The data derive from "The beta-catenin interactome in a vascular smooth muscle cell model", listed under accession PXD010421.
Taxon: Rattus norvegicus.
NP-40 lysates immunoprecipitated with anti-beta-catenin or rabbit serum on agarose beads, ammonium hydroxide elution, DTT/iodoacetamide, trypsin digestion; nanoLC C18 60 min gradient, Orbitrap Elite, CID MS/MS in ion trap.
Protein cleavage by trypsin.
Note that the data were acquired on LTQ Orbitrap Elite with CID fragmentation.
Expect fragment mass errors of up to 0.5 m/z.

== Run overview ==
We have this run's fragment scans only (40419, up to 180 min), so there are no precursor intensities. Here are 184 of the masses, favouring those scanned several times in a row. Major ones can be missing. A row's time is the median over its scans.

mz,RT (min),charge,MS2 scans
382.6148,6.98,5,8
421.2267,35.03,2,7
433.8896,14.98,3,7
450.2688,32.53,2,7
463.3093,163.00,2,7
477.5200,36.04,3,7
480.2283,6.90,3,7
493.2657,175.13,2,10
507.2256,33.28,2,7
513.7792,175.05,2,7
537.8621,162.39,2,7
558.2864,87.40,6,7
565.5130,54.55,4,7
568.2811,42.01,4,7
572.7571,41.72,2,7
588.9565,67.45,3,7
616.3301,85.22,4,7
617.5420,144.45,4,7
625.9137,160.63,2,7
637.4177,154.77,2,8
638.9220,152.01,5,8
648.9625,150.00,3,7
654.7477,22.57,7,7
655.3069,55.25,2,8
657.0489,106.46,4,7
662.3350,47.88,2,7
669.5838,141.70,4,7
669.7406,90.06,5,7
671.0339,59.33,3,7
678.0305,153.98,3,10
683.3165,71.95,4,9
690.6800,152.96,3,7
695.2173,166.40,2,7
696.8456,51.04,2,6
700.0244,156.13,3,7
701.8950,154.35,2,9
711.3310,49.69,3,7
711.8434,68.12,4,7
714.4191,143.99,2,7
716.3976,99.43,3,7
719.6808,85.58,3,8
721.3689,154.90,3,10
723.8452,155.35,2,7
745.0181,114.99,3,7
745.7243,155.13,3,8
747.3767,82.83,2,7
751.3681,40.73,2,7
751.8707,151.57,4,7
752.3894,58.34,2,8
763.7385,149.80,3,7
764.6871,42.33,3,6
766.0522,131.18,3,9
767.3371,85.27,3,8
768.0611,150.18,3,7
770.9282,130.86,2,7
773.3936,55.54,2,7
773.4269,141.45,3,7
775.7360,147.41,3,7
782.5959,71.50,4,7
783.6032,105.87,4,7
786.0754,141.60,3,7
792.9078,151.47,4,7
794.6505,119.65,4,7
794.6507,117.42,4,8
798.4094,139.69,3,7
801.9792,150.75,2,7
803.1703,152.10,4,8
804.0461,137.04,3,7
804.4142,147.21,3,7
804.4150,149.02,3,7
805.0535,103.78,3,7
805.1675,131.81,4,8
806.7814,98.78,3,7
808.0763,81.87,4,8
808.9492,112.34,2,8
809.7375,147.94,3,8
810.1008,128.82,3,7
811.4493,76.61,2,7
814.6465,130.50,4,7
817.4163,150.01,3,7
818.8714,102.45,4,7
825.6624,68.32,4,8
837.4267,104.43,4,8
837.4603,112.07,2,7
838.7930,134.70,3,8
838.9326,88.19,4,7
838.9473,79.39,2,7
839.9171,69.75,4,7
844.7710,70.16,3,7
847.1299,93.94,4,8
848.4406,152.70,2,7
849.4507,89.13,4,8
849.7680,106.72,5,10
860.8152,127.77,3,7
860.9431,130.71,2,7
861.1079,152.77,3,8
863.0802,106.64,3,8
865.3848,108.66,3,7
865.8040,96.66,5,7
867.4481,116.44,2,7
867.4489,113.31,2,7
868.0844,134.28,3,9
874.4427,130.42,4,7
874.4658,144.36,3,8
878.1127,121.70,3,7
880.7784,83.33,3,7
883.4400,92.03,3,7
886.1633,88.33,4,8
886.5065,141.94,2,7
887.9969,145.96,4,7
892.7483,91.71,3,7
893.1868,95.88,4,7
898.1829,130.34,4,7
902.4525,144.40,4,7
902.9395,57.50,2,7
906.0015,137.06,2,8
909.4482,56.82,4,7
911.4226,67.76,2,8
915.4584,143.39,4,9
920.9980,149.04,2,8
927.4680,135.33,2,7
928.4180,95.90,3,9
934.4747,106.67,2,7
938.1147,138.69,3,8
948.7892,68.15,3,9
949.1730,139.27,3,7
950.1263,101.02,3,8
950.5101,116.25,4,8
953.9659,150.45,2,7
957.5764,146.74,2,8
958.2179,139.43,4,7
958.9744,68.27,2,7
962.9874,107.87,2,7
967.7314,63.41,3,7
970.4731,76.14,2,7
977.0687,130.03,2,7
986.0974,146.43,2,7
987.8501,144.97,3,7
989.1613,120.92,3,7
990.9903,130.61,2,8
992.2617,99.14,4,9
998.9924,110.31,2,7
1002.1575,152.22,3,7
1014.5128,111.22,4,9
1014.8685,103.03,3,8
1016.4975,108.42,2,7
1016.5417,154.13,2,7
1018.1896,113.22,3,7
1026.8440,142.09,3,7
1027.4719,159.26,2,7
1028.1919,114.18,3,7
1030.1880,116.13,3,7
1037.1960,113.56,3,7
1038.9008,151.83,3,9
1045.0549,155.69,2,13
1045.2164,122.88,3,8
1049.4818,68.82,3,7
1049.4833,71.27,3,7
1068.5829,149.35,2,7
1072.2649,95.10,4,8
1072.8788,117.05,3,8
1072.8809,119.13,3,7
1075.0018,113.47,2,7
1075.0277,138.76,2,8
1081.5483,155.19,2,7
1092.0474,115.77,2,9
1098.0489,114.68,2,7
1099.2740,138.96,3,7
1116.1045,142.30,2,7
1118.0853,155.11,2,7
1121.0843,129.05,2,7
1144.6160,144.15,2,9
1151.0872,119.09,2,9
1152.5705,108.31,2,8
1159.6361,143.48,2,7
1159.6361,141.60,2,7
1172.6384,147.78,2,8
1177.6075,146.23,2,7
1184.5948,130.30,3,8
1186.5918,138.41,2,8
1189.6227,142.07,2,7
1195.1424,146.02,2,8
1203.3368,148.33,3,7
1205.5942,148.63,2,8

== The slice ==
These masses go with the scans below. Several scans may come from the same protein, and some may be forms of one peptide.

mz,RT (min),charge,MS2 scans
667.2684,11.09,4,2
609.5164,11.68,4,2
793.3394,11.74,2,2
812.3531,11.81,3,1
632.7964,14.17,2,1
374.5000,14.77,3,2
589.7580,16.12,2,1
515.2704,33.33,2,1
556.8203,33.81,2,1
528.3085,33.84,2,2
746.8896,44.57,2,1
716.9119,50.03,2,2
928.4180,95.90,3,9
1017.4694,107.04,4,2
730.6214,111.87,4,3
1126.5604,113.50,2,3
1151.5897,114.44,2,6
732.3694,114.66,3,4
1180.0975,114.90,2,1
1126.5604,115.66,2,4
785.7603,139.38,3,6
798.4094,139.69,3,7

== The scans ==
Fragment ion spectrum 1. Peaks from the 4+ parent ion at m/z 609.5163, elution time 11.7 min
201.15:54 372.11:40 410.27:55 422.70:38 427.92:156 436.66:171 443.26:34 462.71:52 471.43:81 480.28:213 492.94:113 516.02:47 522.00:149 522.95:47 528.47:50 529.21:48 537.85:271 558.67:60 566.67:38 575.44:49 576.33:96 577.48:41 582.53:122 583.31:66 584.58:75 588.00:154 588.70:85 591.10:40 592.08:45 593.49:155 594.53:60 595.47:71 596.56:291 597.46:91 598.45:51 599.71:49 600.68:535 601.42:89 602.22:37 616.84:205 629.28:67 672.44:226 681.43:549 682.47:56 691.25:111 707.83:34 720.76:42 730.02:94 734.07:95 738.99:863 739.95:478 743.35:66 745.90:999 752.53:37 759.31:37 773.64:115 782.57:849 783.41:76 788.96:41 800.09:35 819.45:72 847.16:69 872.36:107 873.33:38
Peptide candidates:
- AENKGENESDEGDKIQDGENEK 0.99
From: SWI/SNF related, matrix associated, actin dependent regulator of chromatin, subfamily c, member 1 (Predicted), isoform CRA_a (Smarcc1, A6I3D4)
Fragment matches: {"576.33": "y5", "691.25": "y6", "819.45": "y7", "616.84": "y11²⁺", "681.43": "y12²⁺", "738.99": "y13²⁺", "492.94": "y13³⁺", "782.57": "y14²⁺", "745.90": "y20³⁺", "201.15": "b2", "443.26": "b4", "629.28": "b6", "743.35": "b7", "872.36": "b8", "436.66": "b8²⁺", "480.28": "b9²⁺", "537.85": "b10²⁺", "752.53": "b14²⁺", "582.53": "b16³⁺", "672.44": "y12-H2O²⁺", "730.02": "y13-H2O²⁺", "593.49": "b11-H2O²⁺", "522.00": "y14³⁺ or y9-H2O²⁺", "577.48": "y5 13C", "873.33": "b8 13C"}

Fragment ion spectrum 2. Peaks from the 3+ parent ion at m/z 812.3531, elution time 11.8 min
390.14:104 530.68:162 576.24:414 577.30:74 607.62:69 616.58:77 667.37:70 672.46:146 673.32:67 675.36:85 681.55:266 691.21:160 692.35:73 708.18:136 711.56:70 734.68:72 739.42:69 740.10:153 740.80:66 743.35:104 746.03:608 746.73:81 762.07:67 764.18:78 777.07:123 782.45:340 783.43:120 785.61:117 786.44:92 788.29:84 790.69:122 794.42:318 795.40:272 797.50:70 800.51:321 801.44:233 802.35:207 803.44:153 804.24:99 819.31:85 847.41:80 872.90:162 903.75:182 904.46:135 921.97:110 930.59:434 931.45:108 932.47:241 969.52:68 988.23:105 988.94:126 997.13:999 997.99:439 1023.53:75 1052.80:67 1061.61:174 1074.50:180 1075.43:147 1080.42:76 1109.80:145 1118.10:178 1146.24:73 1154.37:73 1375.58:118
The same neutral mass as scan 1, at another charge and at about the same time. Recurring here: that scan's b7, y5, y6, y7, y12²⁺, y14²⁺ and y20³⁺.
Peptide candidates:
- AENKGENESDEGDKIQDGENEK 0.99
From: SWI/SNF related, matrix associated, actin dependent regulator of chromatin, subfamily c, member 1 (Predicted), isoform CRA_a (Smarcc1, A6I3D4)
Fragment matches: {"390.14": "y3", "576.24": "y5", "691.21": "y6", "819.31": "y7", "932.47": "y8", "530.68": "y9²⁺", "681.55": "y12²⁺", "782.45": "y14²⁺", "903.75": "y16²⁺", "997.13": "y18²⁺", "1118.10": "y20²⁺", "746.03": "y20³⁺", "743.35": "b7", "1074.50": "b10", "1375.58": "b13", "872.90": "b16²⁺", "930.59": "b17²⁺", "1023.53": "b19²⁺", "1080.42": "b20²⁺", "672.46": "y12-H2O²⁺", "577.30": "y5 13C", "692.35": "y6 13C", "1075.43": "b10 13C"}

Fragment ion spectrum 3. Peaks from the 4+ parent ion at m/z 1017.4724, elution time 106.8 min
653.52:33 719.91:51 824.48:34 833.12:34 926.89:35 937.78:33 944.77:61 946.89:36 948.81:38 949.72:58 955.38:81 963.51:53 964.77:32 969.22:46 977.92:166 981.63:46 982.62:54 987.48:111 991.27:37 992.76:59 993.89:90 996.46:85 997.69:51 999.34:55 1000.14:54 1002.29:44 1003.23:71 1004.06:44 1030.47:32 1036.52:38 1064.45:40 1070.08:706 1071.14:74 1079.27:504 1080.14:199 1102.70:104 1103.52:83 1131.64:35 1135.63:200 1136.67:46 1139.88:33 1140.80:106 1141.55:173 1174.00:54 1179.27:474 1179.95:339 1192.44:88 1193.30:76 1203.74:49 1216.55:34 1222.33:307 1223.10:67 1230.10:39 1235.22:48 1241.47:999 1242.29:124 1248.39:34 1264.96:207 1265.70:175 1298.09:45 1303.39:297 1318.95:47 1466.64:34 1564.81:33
Peptide candidates:
- SADAGEDNVTEQTN(deam)HIIIPSYASWFDYNC(cam)IHVIER selected as M+1 0.40
- SADAGEDN(deam)VTEQTNHIIIPSYASWFDYNC(cam)IHVIER selected as M+1 0.30
- SADAGEDNVTEQ(deam)TNHIIIPSYASWFDYNC(cam)IHVIER selected as M+1 0.10
- SADAGEDNVTEQTNHIIIPSYASWFDYNC(cam)IHVIER selected as M+2 0.05
- none of these 0.15
A deamidated peptide is hard to tell from a heavier isotope of the unmodified one.
From: SWI/SNF related, matrix associated, actin dependent regulator of chromatin, subfamily c, member 1 (Predicted), isoform CRA_a (Smarcc1, A6I3D4)
Fragment matches for the first candidate: {"653.52": "y5", "1203.74": "y9", "1079.27": "y17²⁺", "1135.63": "y18²⁺", "1192.44": "y19²⁺", "1070.08": "y26³⁺", "1179.27": "y29³⁺", "1222.33": "y30³⁺", "1241.47": "y31³⁺", "1264.96": "y32³⁺", "1303.39": "y33³⁺", "955.38": "b18²⁺"}

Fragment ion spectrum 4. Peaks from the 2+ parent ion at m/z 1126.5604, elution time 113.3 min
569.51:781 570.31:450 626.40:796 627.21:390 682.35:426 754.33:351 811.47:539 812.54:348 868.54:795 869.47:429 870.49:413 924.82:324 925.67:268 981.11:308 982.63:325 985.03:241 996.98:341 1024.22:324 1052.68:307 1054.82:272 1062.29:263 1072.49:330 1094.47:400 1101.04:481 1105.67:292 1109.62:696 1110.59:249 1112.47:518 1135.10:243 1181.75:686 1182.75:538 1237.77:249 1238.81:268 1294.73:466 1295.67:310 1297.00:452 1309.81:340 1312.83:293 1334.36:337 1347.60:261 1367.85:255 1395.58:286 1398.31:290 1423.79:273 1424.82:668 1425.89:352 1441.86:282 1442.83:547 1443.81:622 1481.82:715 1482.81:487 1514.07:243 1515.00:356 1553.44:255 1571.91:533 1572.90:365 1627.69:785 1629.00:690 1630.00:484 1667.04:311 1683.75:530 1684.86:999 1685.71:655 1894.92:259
Peptide candidates:
- EYFGQFGEIEAIE(cam)LPIDPK 0.55
- EYFGQFGEIE(cam)AIELPIDPK 0.05
- none of these 0.40
The doubt is over which residue is modified.
From: Heterogeneous nuclear ribonucleoprotein A/B (Hnrnpab, A6HE59), if the peptide is right
Fragment matches for the first candidate: {"569.51": "y5", "682.35": "y6", "868.54": "y7", "1052.68": "y9", "1181.75": "y10", "1294.73": "y11", "1423.79": "y12", "1627.69": "y14", "1062.29": "y18²⁺", "1683.75": "b14", "754.33": "b6-H2O", "869.47": "y7 13C", "1182.75": "y10 13C", "1295.67": "y11 13C"}

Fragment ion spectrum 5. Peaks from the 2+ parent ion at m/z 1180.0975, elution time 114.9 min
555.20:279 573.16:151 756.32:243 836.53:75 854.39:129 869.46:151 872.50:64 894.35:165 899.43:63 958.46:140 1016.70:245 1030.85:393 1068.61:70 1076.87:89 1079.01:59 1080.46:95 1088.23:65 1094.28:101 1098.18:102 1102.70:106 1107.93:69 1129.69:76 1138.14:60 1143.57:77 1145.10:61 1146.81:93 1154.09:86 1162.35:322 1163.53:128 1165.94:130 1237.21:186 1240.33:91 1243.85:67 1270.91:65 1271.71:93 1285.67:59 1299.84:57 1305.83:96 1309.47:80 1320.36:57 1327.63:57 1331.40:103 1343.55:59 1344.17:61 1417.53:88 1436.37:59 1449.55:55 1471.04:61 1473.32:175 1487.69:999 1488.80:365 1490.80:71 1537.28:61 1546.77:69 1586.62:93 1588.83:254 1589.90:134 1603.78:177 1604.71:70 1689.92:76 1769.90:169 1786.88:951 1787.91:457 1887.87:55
Peptide candidates:
- (cam)-IEGSEPTTPFNLFIGNLNPNK 0.55
- IE(cam)GSEPTTPFNLFIGNLNPNK 0.15
- none of these 0.30
The doubt is over which residue is modified.
From: Nucleolin (Ncl, P13383), if the peptide is right
Fragment matches for the first candidate: {"756.32": "y7", "869.46": "y8", "1016.70": "y9", "1129.69": "y10", "1487.69": "y13", "1588.83": "y14", "1689.92": "y15", "1786.88": "y16", "958.46": "y17²⁺", "1030.85": "y19²⁺", "573.16": "b5", "872.50": "b8", "1343.55": "b12", "1490.80": "b13", "1603.78": "b14", "1887.87": "b17", "836.53": "y15-H2O²⁺", "1769.90": "y16-NH3", "555.20": "b5-H2O", "854.39": "b8-H2O", "1488.80": "y13 13C", "1589.90": "y14 13C", "1604.71": "b14 13C", "1787.91": "y16 13C"}

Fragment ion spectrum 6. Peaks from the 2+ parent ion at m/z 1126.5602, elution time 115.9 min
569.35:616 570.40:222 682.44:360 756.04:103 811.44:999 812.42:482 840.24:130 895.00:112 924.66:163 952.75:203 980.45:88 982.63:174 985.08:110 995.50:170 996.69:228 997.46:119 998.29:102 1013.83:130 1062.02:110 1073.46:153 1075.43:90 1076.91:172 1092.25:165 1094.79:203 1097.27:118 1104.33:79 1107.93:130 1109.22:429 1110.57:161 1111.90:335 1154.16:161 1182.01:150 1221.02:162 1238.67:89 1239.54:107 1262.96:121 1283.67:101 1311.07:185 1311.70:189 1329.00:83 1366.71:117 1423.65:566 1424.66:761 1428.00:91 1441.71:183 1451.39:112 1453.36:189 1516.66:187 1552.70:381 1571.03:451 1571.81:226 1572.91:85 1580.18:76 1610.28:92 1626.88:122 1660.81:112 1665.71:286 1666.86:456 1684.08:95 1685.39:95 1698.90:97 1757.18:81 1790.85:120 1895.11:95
Peptide candidates: unassigned

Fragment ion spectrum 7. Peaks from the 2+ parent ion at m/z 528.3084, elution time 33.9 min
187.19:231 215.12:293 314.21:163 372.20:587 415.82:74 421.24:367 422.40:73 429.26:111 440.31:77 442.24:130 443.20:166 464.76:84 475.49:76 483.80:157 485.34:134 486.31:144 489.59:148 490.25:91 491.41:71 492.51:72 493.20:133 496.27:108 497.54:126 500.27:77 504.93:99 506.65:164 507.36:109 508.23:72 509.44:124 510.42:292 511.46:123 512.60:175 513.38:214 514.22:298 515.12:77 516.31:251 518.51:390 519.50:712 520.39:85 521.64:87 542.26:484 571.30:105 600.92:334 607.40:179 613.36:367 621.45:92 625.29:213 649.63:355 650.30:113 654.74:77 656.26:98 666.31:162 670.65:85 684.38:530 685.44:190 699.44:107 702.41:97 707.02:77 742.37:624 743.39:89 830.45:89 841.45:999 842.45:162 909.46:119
Peptide candidates:
- TLVEAGLPQK 0.99
From: Heterogeneous nuclear ribonucleoprotein Q (Hnrnpr, Q566E4)
Fragment matches: {"372.20": "y3", "485.34": "y4", "542.26": "y5", "613.36": "y6", "742.37": "y7", "841.45": "y8", "421.24": "y8²⁺", "215.12": "b2", "314.21": "b3", "443.20": "b4", "514.22": "b5", "571.30": "b6", "684.38": "b7", "909.46": "b9", "496.27": "b5-H2O", "666.31": "b7-H2O", "187.19": "a2", "486.31": "a5", "519.50": "p-H2O²⁺", "515.12": "b5 13C", "685.44": "b7 13C", "743.39": "y7 13C", "842.45": "y8 13C"}

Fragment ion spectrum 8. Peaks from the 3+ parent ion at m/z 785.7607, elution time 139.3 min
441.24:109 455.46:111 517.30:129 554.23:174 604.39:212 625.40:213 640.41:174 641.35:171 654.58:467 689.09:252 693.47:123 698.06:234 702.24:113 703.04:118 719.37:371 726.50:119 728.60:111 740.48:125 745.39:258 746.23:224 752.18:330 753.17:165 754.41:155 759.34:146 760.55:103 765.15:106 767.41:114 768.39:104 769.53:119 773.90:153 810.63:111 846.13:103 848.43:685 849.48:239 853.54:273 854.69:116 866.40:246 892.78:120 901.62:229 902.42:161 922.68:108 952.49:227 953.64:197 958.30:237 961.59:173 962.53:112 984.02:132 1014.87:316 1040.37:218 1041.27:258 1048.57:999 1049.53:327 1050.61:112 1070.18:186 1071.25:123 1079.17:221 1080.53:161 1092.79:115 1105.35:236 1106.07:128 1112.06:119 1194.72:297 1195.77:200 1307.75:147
Peptide candidates:
- VVELLADIVQNISLEDSQIEK 0.99
From: Cytochrome b-c1 complex subunit 1, mitochondrial (Uqcrc1, Q68FY0)
Fragment matches: {"517.30": "y4", "604.39": "y5", "719.37": "y6", "848.43": "y7", "961.59": "y8", "1048.57": "y9", "752.18": "y13²⁺", "901.62": "y16²⁺", "958.30": "y17²⁺", "1014.87": "y18²⁺", "1079.17": "y19²⁺", "441.24": "b4", "625.40": "b6", "740.48": "b7", "853.54": "b8", "1194.72": "b11", "1307.75": "b12", "654.58": "b12²⁺", "698.06": "b13²⁺", "984.02": "b18²⁺", "1105.35": "b20²⁺", "689.09": "b13-H2O²⁺", "849.48": "y7 13C", "854.69": "b8 13C", "962.53": "y8 13C", "1049.53": "y9 13C", "1195.77": "b11 13C"}

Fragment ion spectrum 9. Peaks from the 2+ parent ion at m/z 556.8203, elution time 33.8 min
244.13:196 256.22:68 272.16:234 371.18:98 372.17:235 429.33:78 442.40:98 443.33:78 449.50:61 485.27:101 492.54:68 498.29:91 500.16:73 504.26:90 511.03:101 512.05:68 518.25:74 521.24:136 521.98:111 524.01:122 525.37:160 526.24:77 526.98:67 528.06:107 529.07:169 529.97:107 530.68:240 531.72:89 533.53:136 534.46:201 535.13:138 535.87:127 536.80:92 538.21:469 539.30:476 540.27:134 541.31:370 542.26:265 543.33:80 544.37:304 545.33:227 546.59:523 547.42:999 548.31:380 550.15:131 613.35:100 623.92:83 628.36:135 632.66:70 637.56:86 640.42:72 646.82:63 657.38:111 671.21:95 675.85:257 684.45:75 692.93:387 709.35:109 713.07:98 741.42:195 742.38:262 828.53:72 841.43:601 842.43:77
Relative to scan 7, this peptide measures about 57.02 Da heavier. Shared peaks include that scan's y3, y4, y5, y6, y7 and y8. Shifted by that mass: that scan's b2 to 272.16, b3 to 371.18, b4 to 500.16, b6 to 628.36, b7 to 741.42.
Peptide candidates:
- (cam)-TLVEAGLPQK 0.65
- none of these 0.35
From: Heterogeneous nuclear ribonucleoprotein Q (Hnrnpr, Q566E4), if the peptide is right
Fragment matches: {"372.17": "y3", "485.27": "y4", "542.26": "y5", "613.35": "y6", "742.38": "y7", "841.43": "y8", "272.16": "b2", "371.18": "b3", "500.16": "b4", "628.36": "b6", "741.42": "b7", "244.13": "a2", "547.42": "p-H2O²⁺", "543.33": "y5 13C", "842.43": "y8 13C"}

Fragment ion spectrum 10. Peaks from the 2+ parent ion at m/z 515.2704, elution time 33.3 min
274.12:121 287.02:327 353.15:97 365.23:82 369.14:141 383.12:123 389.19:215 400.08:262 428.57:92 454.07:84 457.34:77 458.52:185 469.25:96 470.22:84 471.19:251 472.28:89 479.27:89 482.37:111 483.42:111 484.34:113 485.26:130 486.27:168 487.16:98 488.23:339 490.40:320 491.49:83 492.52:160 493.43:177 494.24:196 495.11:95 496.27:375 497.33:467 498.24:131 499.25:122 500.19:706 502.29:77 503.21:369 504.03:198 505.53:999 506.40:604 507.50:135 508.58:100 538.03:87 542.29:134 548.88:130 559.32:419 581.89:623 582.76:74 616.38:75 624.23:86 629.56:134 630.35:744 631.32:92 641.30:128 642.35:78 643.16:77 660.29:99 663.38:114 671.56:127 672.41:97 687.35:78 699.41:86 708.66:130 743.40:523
Peptide candidates:
- (cam)-NDLAAVDVR 0.45
- ND(cam)LAAVDVR 0.25
- none of these 0.30
The doubt is over which residue is modified.
From: Nucleolin (Ncl, P13383), if the peptide is right
Fragment matches for the first candidate: {"274.12": "y2", "389.19": "y3", "488.23": "y4", "559.32": "y5", "630.35": "y6", "743.40": "y7", "287.02": "b2", "400.08": "b3", "471.19": "b4", "641.30": "b6", "383.12": "b3-NH3", "624.23": "b6-NH3", "542.29": "b5 or y5-NH3", "472.28": "b4 13C", "631.32": "y6 13C"}

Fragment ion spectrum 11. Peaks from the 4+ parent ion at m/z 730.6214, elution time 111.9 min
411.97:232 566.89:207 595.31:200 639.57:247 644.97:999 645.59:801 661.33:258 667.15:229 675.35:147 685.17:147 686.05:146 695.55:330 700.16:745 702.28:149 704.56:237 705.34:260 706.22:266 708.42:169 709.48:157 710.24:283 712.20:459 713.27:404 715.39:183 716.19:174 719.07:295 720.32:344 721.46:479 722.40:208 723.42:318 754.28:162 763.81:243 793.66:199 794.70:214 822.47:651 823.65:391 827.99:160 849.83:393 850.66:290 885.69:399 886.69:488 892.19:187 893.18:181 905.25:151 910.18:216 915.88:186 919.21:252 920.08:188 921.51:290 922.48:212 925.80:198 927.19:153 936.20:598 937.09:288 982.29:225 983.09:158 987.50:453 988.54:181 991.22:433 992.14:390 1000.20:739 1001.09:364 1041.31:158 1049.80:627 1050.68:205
Peptide candidates:
- RPLIDQVVQTALSETQDPEEVSVTVK + a calcium ion in place of two protons (+37.947 Da) (site open) 0.40
- none of these 0.60
From: Clathrin heavy chain 1 (Cltc, P11442), if the peptide is right
Fragment matches: {"987.50": "y9", "793.66": "y14²⁺", "849.83": "y15²⁺", "885.69": "y16²⁺", "936.20": "y17²⁺", "1000.20": "y18²⁺", "595.31": "b5", "723.42": "b6", "822.47": "b7", "411.97": "b7²⁺", "921.51": "b8", "823.65": "b7 13C", "922.48": "b8 13C", "988.54": "y9 13C"}

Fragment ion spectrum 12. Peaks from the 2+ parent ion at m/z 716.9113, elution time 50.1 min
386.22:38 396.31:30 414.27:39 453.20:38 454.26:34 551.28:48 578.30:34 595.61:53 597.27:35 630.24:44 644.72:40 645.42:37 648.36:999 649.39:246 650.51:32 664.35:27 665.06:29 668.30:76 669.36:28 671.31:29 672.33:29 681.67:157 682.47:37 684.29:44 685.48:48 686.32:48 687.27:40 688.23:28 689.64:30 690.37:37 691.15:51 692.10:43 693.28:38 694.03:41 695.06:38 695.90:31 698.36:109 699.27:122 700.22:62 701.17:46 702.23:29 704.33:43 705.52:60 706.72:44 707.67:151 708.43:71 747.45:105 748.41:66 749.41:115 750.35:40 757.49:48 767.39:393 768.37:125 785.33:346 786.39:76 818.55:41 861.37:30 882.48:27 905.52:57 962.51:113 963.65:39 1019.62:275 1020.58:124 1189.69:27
Peptide candidates:
- GSVGIGGSAVPPPPIK 0.99
From: YTH domain-containing family protein (Ythdf3, D3ZIY3)
Fragment matches: {"551.28": "y5", "648.36": "y6", "747.45": "y7", "818.55": "y8", "905.52": "y9", "962.51": "y10", "1019.62": "y11", "1189.69": "y13", "414.27": "b5", "686.32": "b9", "785.33": "b10", "882.48": "b11", "597.27": "b8-H2O", "668.30": "b9-H2O", "767.39": "b10-H2O", "386.22": "a5", "707.67": "p-H2O²⁺", "649.39": "y6 13C", "669.36": "b9-H2O 13C", "748.41": "y7 13C", "768.37": "b10-H2O 13C", "786.39": "b10 13C", "963.65": "y10 13C", "1020.58": "y11 13C"}

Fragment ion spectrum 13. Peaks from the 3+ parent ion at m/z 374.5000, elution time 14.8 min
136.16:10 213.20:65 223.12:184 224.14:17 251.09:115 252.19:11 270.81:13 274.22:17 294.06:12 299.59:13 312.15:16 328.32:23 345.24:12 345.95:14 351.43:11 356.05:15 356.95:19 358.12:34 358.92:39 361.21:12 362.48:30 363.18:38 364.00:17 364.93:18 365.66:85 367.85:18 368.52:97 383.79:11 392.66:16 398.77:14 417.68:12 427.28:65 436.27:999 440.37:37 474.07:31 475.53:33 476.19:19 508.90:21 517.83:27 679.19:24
Peptide candidates:
- SYSEDDIHR 0.99
From: YTH domain-containing family protein (Ythdf3, D3ZIY3)
Fragment matches: {"328.32": "y5²⁺", "436.27": "y7²⁺", "517.83": "y8²⁺", "251.09": "b2", "474.07": "b8²⁺", "427.28": "y7-H2O²⁺", "508.90": "y8-H2O²⁺", "679.19": "b6-H2O", "223.12": "a2", "368.52": "p-H2O³⁺"}

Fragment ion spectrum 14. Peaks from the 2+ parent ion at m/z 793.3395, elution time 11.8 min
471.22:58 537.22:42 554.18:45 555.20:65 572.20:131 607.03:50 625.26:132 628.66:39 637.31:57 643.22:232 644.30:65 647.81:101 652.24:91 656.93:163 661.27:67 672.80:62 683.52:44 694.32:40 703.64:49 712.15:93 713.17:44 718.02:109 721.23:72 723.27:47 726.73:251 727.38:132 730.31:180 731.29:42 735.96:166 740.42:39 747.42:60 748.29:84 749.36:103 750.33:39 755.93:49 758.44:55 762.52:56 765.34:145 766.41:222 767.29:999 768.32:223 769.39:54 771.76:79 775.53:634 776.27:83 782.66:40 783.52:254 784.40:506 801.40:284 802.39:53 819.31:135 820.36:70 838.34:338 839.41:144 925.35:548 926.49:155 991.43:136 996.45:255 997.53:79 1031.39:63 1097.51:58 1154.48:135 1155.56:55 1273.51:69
Peptide candidates:
- GSEGTGTASAPDQSHSP 0.99
From: Mitochondrial ribosomal protein S2 (Mrps2, A0ABK0L579)
Fragment matches: {"555.20": "y5", "767.29": "y7", "838.34": "y8", "925.35": "y9", "996.45": "y10", "1097.51": "y11", "1154.48": "y12", "656.93": "y14²⁺", "661.27": "b8", "748.29": "b9", "819.31": "b10", "1031.39": "b12", "735.96": "b16²⁺", "537.22": "y5-H2O", "652.24": "y6-H2O", "749.36": "y7-H2O", "647.81": "y14-H2O²⁺", "471.22": "b6-H2O", "572.20": "b7-H2O", "643.22": "b8-H2O", "730.31": "b9-H2O", "801.40": "b10-H2O", "784.40": "p-H2O²⁺", "644.30": "b8-H2O 13C", "731.29": "b9-H2O 13C", "768.32": "y7 13C", "802.39": "b10-H2O 13C", "839.41": "y8 13C", "926.49": "y9 13C", "997.53": "y10 13C", "1155.56": "y12 13C"}

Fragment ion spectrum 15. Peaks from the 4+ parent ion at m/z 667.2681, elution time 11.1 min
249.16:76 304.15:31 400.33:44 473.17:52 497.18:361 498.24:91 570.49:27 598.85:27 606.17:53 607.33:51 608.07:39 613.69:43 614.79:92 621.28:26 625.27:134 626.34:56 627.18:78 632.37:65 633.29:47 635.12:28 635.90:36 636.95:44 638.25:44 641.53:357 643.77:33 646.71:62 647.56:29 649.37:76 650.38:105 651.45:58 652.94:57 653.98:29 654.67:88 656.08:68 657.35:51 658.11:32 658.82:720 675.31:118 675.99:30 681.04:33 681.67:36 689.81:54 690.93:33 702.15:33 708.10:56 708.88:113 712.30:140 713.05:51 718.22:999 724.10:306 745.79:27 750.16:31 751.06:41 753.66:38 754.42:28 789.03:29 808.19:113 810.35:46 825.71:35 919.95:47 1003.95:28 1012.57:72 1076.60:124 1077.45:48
Peptide candidates: unassigned

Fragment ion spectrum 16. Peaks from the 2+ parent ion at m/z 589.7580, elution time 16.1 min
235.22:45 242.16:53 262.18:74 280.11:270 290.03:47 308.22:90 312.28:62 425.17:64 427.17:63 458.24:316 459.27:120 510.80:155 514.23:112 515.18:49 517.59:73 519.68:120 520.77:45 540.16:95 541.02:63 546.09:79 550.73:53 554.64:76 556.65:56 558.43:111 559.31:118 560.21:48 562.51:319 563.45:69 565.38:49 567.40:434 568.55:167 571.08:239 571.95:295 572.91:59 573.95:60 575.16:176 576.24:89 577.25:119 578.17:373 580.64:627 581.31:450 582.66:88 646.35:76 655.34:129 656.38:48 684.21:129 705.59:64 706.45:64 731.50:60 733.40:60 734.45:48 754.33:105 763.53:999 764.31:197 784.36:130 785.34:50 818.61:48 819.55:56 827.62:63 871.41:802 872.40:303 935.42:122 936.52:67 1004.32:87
Peptide candidates:
- (cam)-SYSEDDIHR 0.55
- none of these 0.45
From: YTH domain-containing family protein (Ythdf3, D3ZIY3), if the peptide is right
Fragment matches: {"312.28": "y2", "425.17": "y3", "540.16": "y4", "655.34": "y5", "784.36": "y6", "871.41": "y7", "308.22": "b2", "754.33": "b6", "1004.32": "b8", "290.03": "b2-H2O", "280.11": "a2", "580.64": "p-H2O²⁺", "656.38": "y5 13C", "785.34": "y6 13C", "872.40": "y7 13C"}

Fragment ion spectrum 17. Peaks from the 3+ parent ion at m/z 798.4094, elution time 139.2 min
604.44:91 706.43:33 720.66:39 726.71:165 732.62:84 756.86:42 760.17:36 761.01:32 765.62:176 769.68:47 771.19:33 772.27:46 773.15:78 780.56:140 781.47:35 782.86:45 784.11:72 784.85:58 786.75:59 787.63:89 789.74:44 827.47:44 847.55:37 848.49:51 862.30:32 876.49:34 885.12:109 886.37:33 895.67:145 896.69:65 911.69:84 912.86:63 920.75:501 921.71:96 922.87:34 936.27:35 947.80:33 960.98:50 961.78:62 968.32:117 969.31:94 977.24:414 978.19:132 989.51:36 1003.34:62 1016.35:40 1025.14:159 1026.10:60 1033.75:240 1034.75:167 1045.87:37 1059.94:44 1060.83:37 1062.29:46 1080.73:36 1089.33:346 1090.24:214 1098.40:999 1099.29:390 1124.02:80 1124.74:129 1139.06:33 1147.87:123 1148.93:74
Peptide candidates: unknown

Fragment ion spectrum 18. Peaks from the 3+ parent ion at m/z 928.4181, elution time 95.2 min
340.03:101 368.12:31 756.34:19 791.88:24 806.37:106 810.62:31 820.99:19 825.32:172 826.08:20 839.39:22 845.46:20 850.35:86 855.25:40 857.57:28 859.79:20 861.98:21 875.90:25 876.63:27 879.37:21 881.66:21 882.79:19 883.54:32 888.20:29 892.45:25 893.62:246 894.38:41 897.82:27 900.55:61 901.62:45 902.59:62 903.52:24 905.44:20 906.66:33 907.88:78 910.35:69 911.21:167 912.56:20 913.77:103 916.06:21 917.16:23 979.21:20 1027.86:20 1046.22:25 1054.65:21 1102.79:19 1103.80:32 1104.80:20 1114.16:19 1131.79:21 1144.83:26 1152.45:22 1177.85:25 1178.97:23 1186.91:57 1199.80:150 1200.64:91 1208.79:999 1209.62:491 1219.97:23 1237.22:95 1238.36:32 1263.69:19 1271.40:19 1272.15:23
Peptide candidates: unidentified

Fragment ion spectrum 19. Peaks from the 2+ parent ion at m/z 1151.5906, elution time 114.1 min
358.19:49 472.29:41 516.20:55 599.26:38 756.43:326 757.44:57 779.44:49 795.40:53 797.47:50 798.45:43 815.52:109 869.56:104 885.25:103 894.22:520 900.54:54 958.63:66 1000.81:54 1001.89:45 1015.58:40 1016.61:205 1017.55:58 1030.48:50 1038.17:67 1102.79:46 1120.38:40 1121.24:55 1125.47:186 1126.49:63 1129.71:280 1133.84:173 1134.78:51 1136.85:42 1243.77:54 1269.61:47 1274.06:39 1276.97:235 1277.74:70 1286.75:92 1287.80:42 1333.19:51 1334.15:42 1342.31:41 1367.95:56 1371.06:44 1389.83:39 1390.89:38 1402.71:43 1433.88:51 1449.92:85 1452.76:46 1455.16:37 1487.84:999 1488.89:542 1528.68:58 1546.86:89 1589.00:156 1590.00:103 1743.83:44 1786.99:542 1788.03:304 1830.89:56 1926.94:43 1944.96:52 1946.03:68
Peptide candidates:
- IEGSEPTTPFNLFIGNLNPNK 0.99
From: Nucleolin (Ncl, P13383)
Fragment matches: {"358.19": "y3", "472.29": "y4", "756.43": "y7", "869.56": "y8", "1016.61": "y9", "1129.71": "y10", "1243.77": "y11", "1487.84": "y13", "1589.00": "y14", "1786.99": "y16", "894.22": "y16²⁺", "958.63": "y17²⁺", "516.20": "b5", "815.52": "b8", "1286.75": "b12", "1433.88": "b13", "1546.86": "b14", "1830.89": "b17", "1944.96": "b18", "885.25": "y16-H2O²⁺", "797.47": "b8-H2O", "1269.61": "b12-NH3", "1926.94": "b18-H2O", "757.44": "y7 13C", "1017.55": "y9 13C", "1287.80": "b12 13C", "1488.89": "y13 13C", "1590.00": "y14 13C", "1788.03": "y16 13C", "1946.03": "b18 13C"}

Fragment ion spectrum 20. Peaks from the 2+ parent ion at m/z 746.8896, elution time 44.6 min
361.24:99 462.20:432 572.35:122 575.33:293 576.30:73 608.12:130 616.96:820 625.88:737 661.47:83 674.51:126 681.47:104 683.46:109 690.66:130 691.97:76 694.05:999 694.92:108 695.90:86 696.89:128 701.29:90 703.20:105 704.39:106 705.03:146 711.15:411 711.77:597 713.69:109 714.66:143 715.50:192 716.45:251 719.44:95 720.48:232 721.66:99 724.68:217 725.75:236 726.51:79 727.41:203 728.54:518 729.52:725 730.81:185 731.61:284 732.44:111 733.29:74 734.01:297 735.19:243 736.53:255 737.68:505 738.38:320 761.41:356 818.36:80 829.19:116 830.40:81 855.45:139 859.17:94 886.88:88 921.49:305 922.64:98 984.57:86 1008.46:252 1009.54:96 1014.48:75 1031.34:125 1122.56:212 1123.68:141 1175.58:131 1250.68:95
Peptide candidates:
- LEQNSC(cam)SVITTLK 0.99
From: WD repeat and FYVE domain-containing protein 1 (Wdfy1, A0A0G2K3L8)
Fragment matches: {"361.24": "y3", "462.20": "y4", "575.33": "y5", "674.51": "y6", "761.41": "y7", "921.49": "y8", "1008.46": "y9", "1122.56": "y10", "1250.68": "y11", "625.88": "y11²⁺", "572.35": "b5", "1031.34": "b9", "1014.48": "b9-NH3", "737.68": "p-H2O²⁺", "576.30": "y5 13C", "922.64": "y8 13C", "1009.54": "y9 13C", "1123.68": "y10 13C"}

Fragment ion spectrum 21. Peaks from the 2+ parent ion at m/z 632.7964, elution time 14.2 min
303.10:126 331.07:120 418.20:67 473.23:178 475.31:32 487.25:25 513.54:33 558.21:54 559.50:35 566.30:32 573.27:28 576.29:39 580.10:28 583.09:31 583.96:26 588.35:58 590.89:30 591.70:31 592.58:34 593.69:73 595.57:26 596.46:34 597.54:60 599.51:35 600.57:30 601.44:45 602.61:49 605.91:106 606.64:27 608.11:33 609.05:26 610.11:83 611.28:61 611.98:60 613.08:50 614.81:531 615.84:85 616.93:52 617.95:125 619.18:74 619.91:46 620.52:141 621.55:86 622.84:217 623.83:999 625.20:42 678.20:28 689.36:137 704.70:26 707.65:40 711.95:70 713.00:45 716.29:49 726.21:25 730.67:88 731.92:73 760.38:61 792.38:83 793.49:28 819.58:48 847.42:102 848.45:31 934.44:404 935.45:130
Peptide candidates:
- (cam)-C(cam)LSSATDPQTK 0.70
- none of these 0.30
From: Protein transport protein Sec31A (Sec31a, Q9Z2Q1), if the peptide is right
Fragment matches: {"473.23": "y4", "588.35": "y5", "689.36": "y6", "760.38": "y7", "847.42": "y8", "934.44": "y9", "331.07": "b2", "418.20": "b3", "576.29": "b5", "792.38": "b7", "487.25": "b4-H2O", "558.21": "b5-H2O", "303.10": "a2", "623.83": "p-H2O²⁺", "793.49": "b7 13C", "848.45": "y8 13C", "935.45": "y9 13C"}

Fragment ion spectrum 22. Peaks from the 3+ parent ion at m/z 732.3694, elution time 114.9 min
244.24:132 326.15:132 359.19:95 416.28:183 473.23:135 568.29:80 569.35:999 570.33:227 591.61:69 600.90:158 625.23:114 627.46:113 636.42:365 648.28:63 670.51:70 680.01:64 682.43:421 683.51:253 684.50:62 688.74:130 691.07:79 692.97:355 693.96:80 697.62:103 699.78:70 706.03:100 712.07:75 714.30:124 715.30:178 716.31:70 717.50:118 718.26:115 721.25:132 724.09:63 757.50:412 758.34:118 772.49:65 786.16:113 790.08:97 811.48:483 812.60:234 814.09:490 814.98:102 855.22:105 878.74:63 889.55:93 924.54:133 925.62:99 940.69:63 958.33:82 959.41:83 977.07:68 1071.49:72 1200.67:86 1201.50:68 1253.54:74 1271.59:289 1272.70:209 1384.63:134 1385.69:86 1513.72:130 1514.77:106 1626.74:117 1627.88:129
Peptide candidates:
- EYFGQFGEIEAIELPIDPK 0.99
From: Heterogeneous nuclear ribonucleoprotein A/B (Hnrnpab, A6HE59)
Fragment matches: {"244.24": "y2", "359.19": "y3", "569.35": "y5", "682.43": "y6", "811.48": "y7", "924.54": "y8", "786.16": "y14²⁺", "878.74": "y16²⁺", "625.23": "b5", "772.49": "b6", "958.33": "b8", "1071.49": "b9", "1200.67": "b10", "600.90": "b10²⁺", "1271.59": "b11", "636.42": "b11²⁺", "1384.63": "b12", "692.97": "b12²⁺", "1513.72": "b13", "757.50": "b13²⁺", "1626.74": "b14", "814.09": "b14²⁺", "1253.54": "b11-H2O", "627.46": "b11-H2O²⁺", "570.33": "y5 13C", "812.60": "y7 13C", "925.62": "y8 13C", "1201.50": "b10 13C", "1272.70": "b11 13C", "1385.69": "b12 13C", "1514.77": "b13 13C", "1627.88": "b14 13C"}

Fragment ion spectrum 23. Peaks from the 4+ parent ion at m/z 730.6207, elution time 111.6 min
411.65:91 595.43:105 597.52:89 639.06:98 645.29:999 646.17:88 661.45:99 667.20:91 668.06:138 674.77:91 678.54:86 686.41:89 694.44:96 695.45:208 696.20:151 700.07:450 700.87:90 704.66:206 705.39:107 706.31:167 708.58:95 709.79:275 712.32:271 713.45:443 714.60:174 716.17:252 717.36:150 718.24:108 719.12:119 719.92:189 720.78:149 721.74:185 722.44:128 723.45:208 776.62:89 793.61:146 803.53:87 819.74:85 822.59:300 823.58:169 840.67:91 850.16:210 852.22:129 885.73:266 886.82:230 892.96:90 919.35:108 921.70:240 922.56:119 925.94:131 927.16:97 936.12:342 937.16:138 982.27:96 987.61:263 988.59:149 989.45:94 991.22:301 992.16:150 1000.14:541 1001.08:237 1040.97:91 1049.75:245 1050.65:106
Peptide candidates:
- RPLIDQVVQTALSETQDPEEVSVTVK with a calcium ion in place of two protons (+37.947 Da); the site is not settled 0.40
- none of these 0.60
From: Clathrin heavy chain 1 (Cltc, P11442), if the peptide is right
Fragment matches: {"987.61": "y9", "793.61": "y14²⁺", "850.16": "y15²⁺", "885.73": "y16²⁺", "936.12": "y17²⁺", "1000.14": "y18²⁺", "595.43": "b5", "723.45": "b6", "822.59": "b7", "921.70": "b8", "668.06": "b12²⁺", "991.22": "y18-H2O²⁺", "1049.75": "b9 or y19²⁺", "823.58": "b7 13C", "922.56": "b8 13C", "988.59": "y9 13C"}

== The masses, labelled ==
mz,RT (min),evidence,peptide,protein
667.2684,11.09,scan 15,unassigned,-
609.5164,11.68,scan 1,AENKGENESDEGDKIQDGENEK,Smarcc1
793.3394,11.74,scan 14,GSEGTGTASAPDQSHSP,Mrps2
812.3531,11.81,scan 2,AENKGENESDEGDKIQDGENEK,Smarcc1
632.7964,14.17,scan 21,(cam)-C(cam)LSSATDPQTK (uncertain),"Sec31a, if the peptide is right"
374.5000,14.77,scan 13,SYSEDDIHR,Ythdf3
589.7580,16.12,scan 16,(cam)-SYSEDDIHR (uncertain),"Ythdf3, if the peptide is right"
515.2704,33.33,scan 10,(cam)-NDLAAVDVR (only a guess),"Ncl, if the peptide is right"
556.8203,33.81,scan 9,(cam)-TLVEAGLPQK (uncertain),"Hnrnpr, if the peptide is right"
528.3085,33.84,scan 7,TLVEAGLPQK,Hnrnpr
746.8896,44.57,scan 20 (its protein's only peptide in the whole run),LEQNSC(cam)SVITTLK,Wdfy1 (rests on one peptide)
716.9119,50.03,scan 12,GSVGIGGSAVPPPPIK,Ythdf3
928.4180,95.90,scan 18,unassigned,-
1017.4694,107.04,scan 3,SADAGEDNVTEQTN(deam)HIIIPSYASWFDYNC(cam)IHVIER selected as M+1 (uncertain),Smarcc1
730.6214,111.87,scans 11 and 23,RPLIDQVVQTALSETQDPEEVSVTVK + a calcium ion in place of two protons (+37.947 Da) (site open) (only a guess),"Cltc, if the peptide is right"
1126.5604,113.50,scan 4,EYFGQFGEIEAIE(cam)LPIDPK (uncertain),"Hnrnpab, if the peptide is right"
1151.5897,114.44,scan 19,IEGSEPTTPFNLFIGNLNPNK,Ncl
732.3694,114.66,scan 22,EYFGQFGEIEAIELPIDPK,Hnrnpab
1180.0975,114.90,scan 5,(cam)-IEGSEPTTPFNLFIGNLNPNK (uncertain),"Ncl, if the peptide is right"
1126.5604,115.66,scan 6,unassigned,-
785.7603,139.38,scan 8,VVELLADIVQNISLEDSQIEK,Uqcrc1
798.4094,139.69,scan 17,unassigned,-

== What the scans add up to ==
- Scans 1, 2 and 3: 2 peptides of SWI/SNF related, matrix associated, actin dependent regulator of chromatin, subfamily c, member 1 (Predicted), isoform CRA_a (Smarcc1, A6I3D4). These scans cover residues 433-467 and 792-813 of its 1102 residues.
- Scans 12 and 13: 2 peptides of YTH domain-containing family protein (Ythdf3, D3ZIY3). These scans cover residues 256-271 and 423-431 of its 585 residues. Scan 16 may belong here too.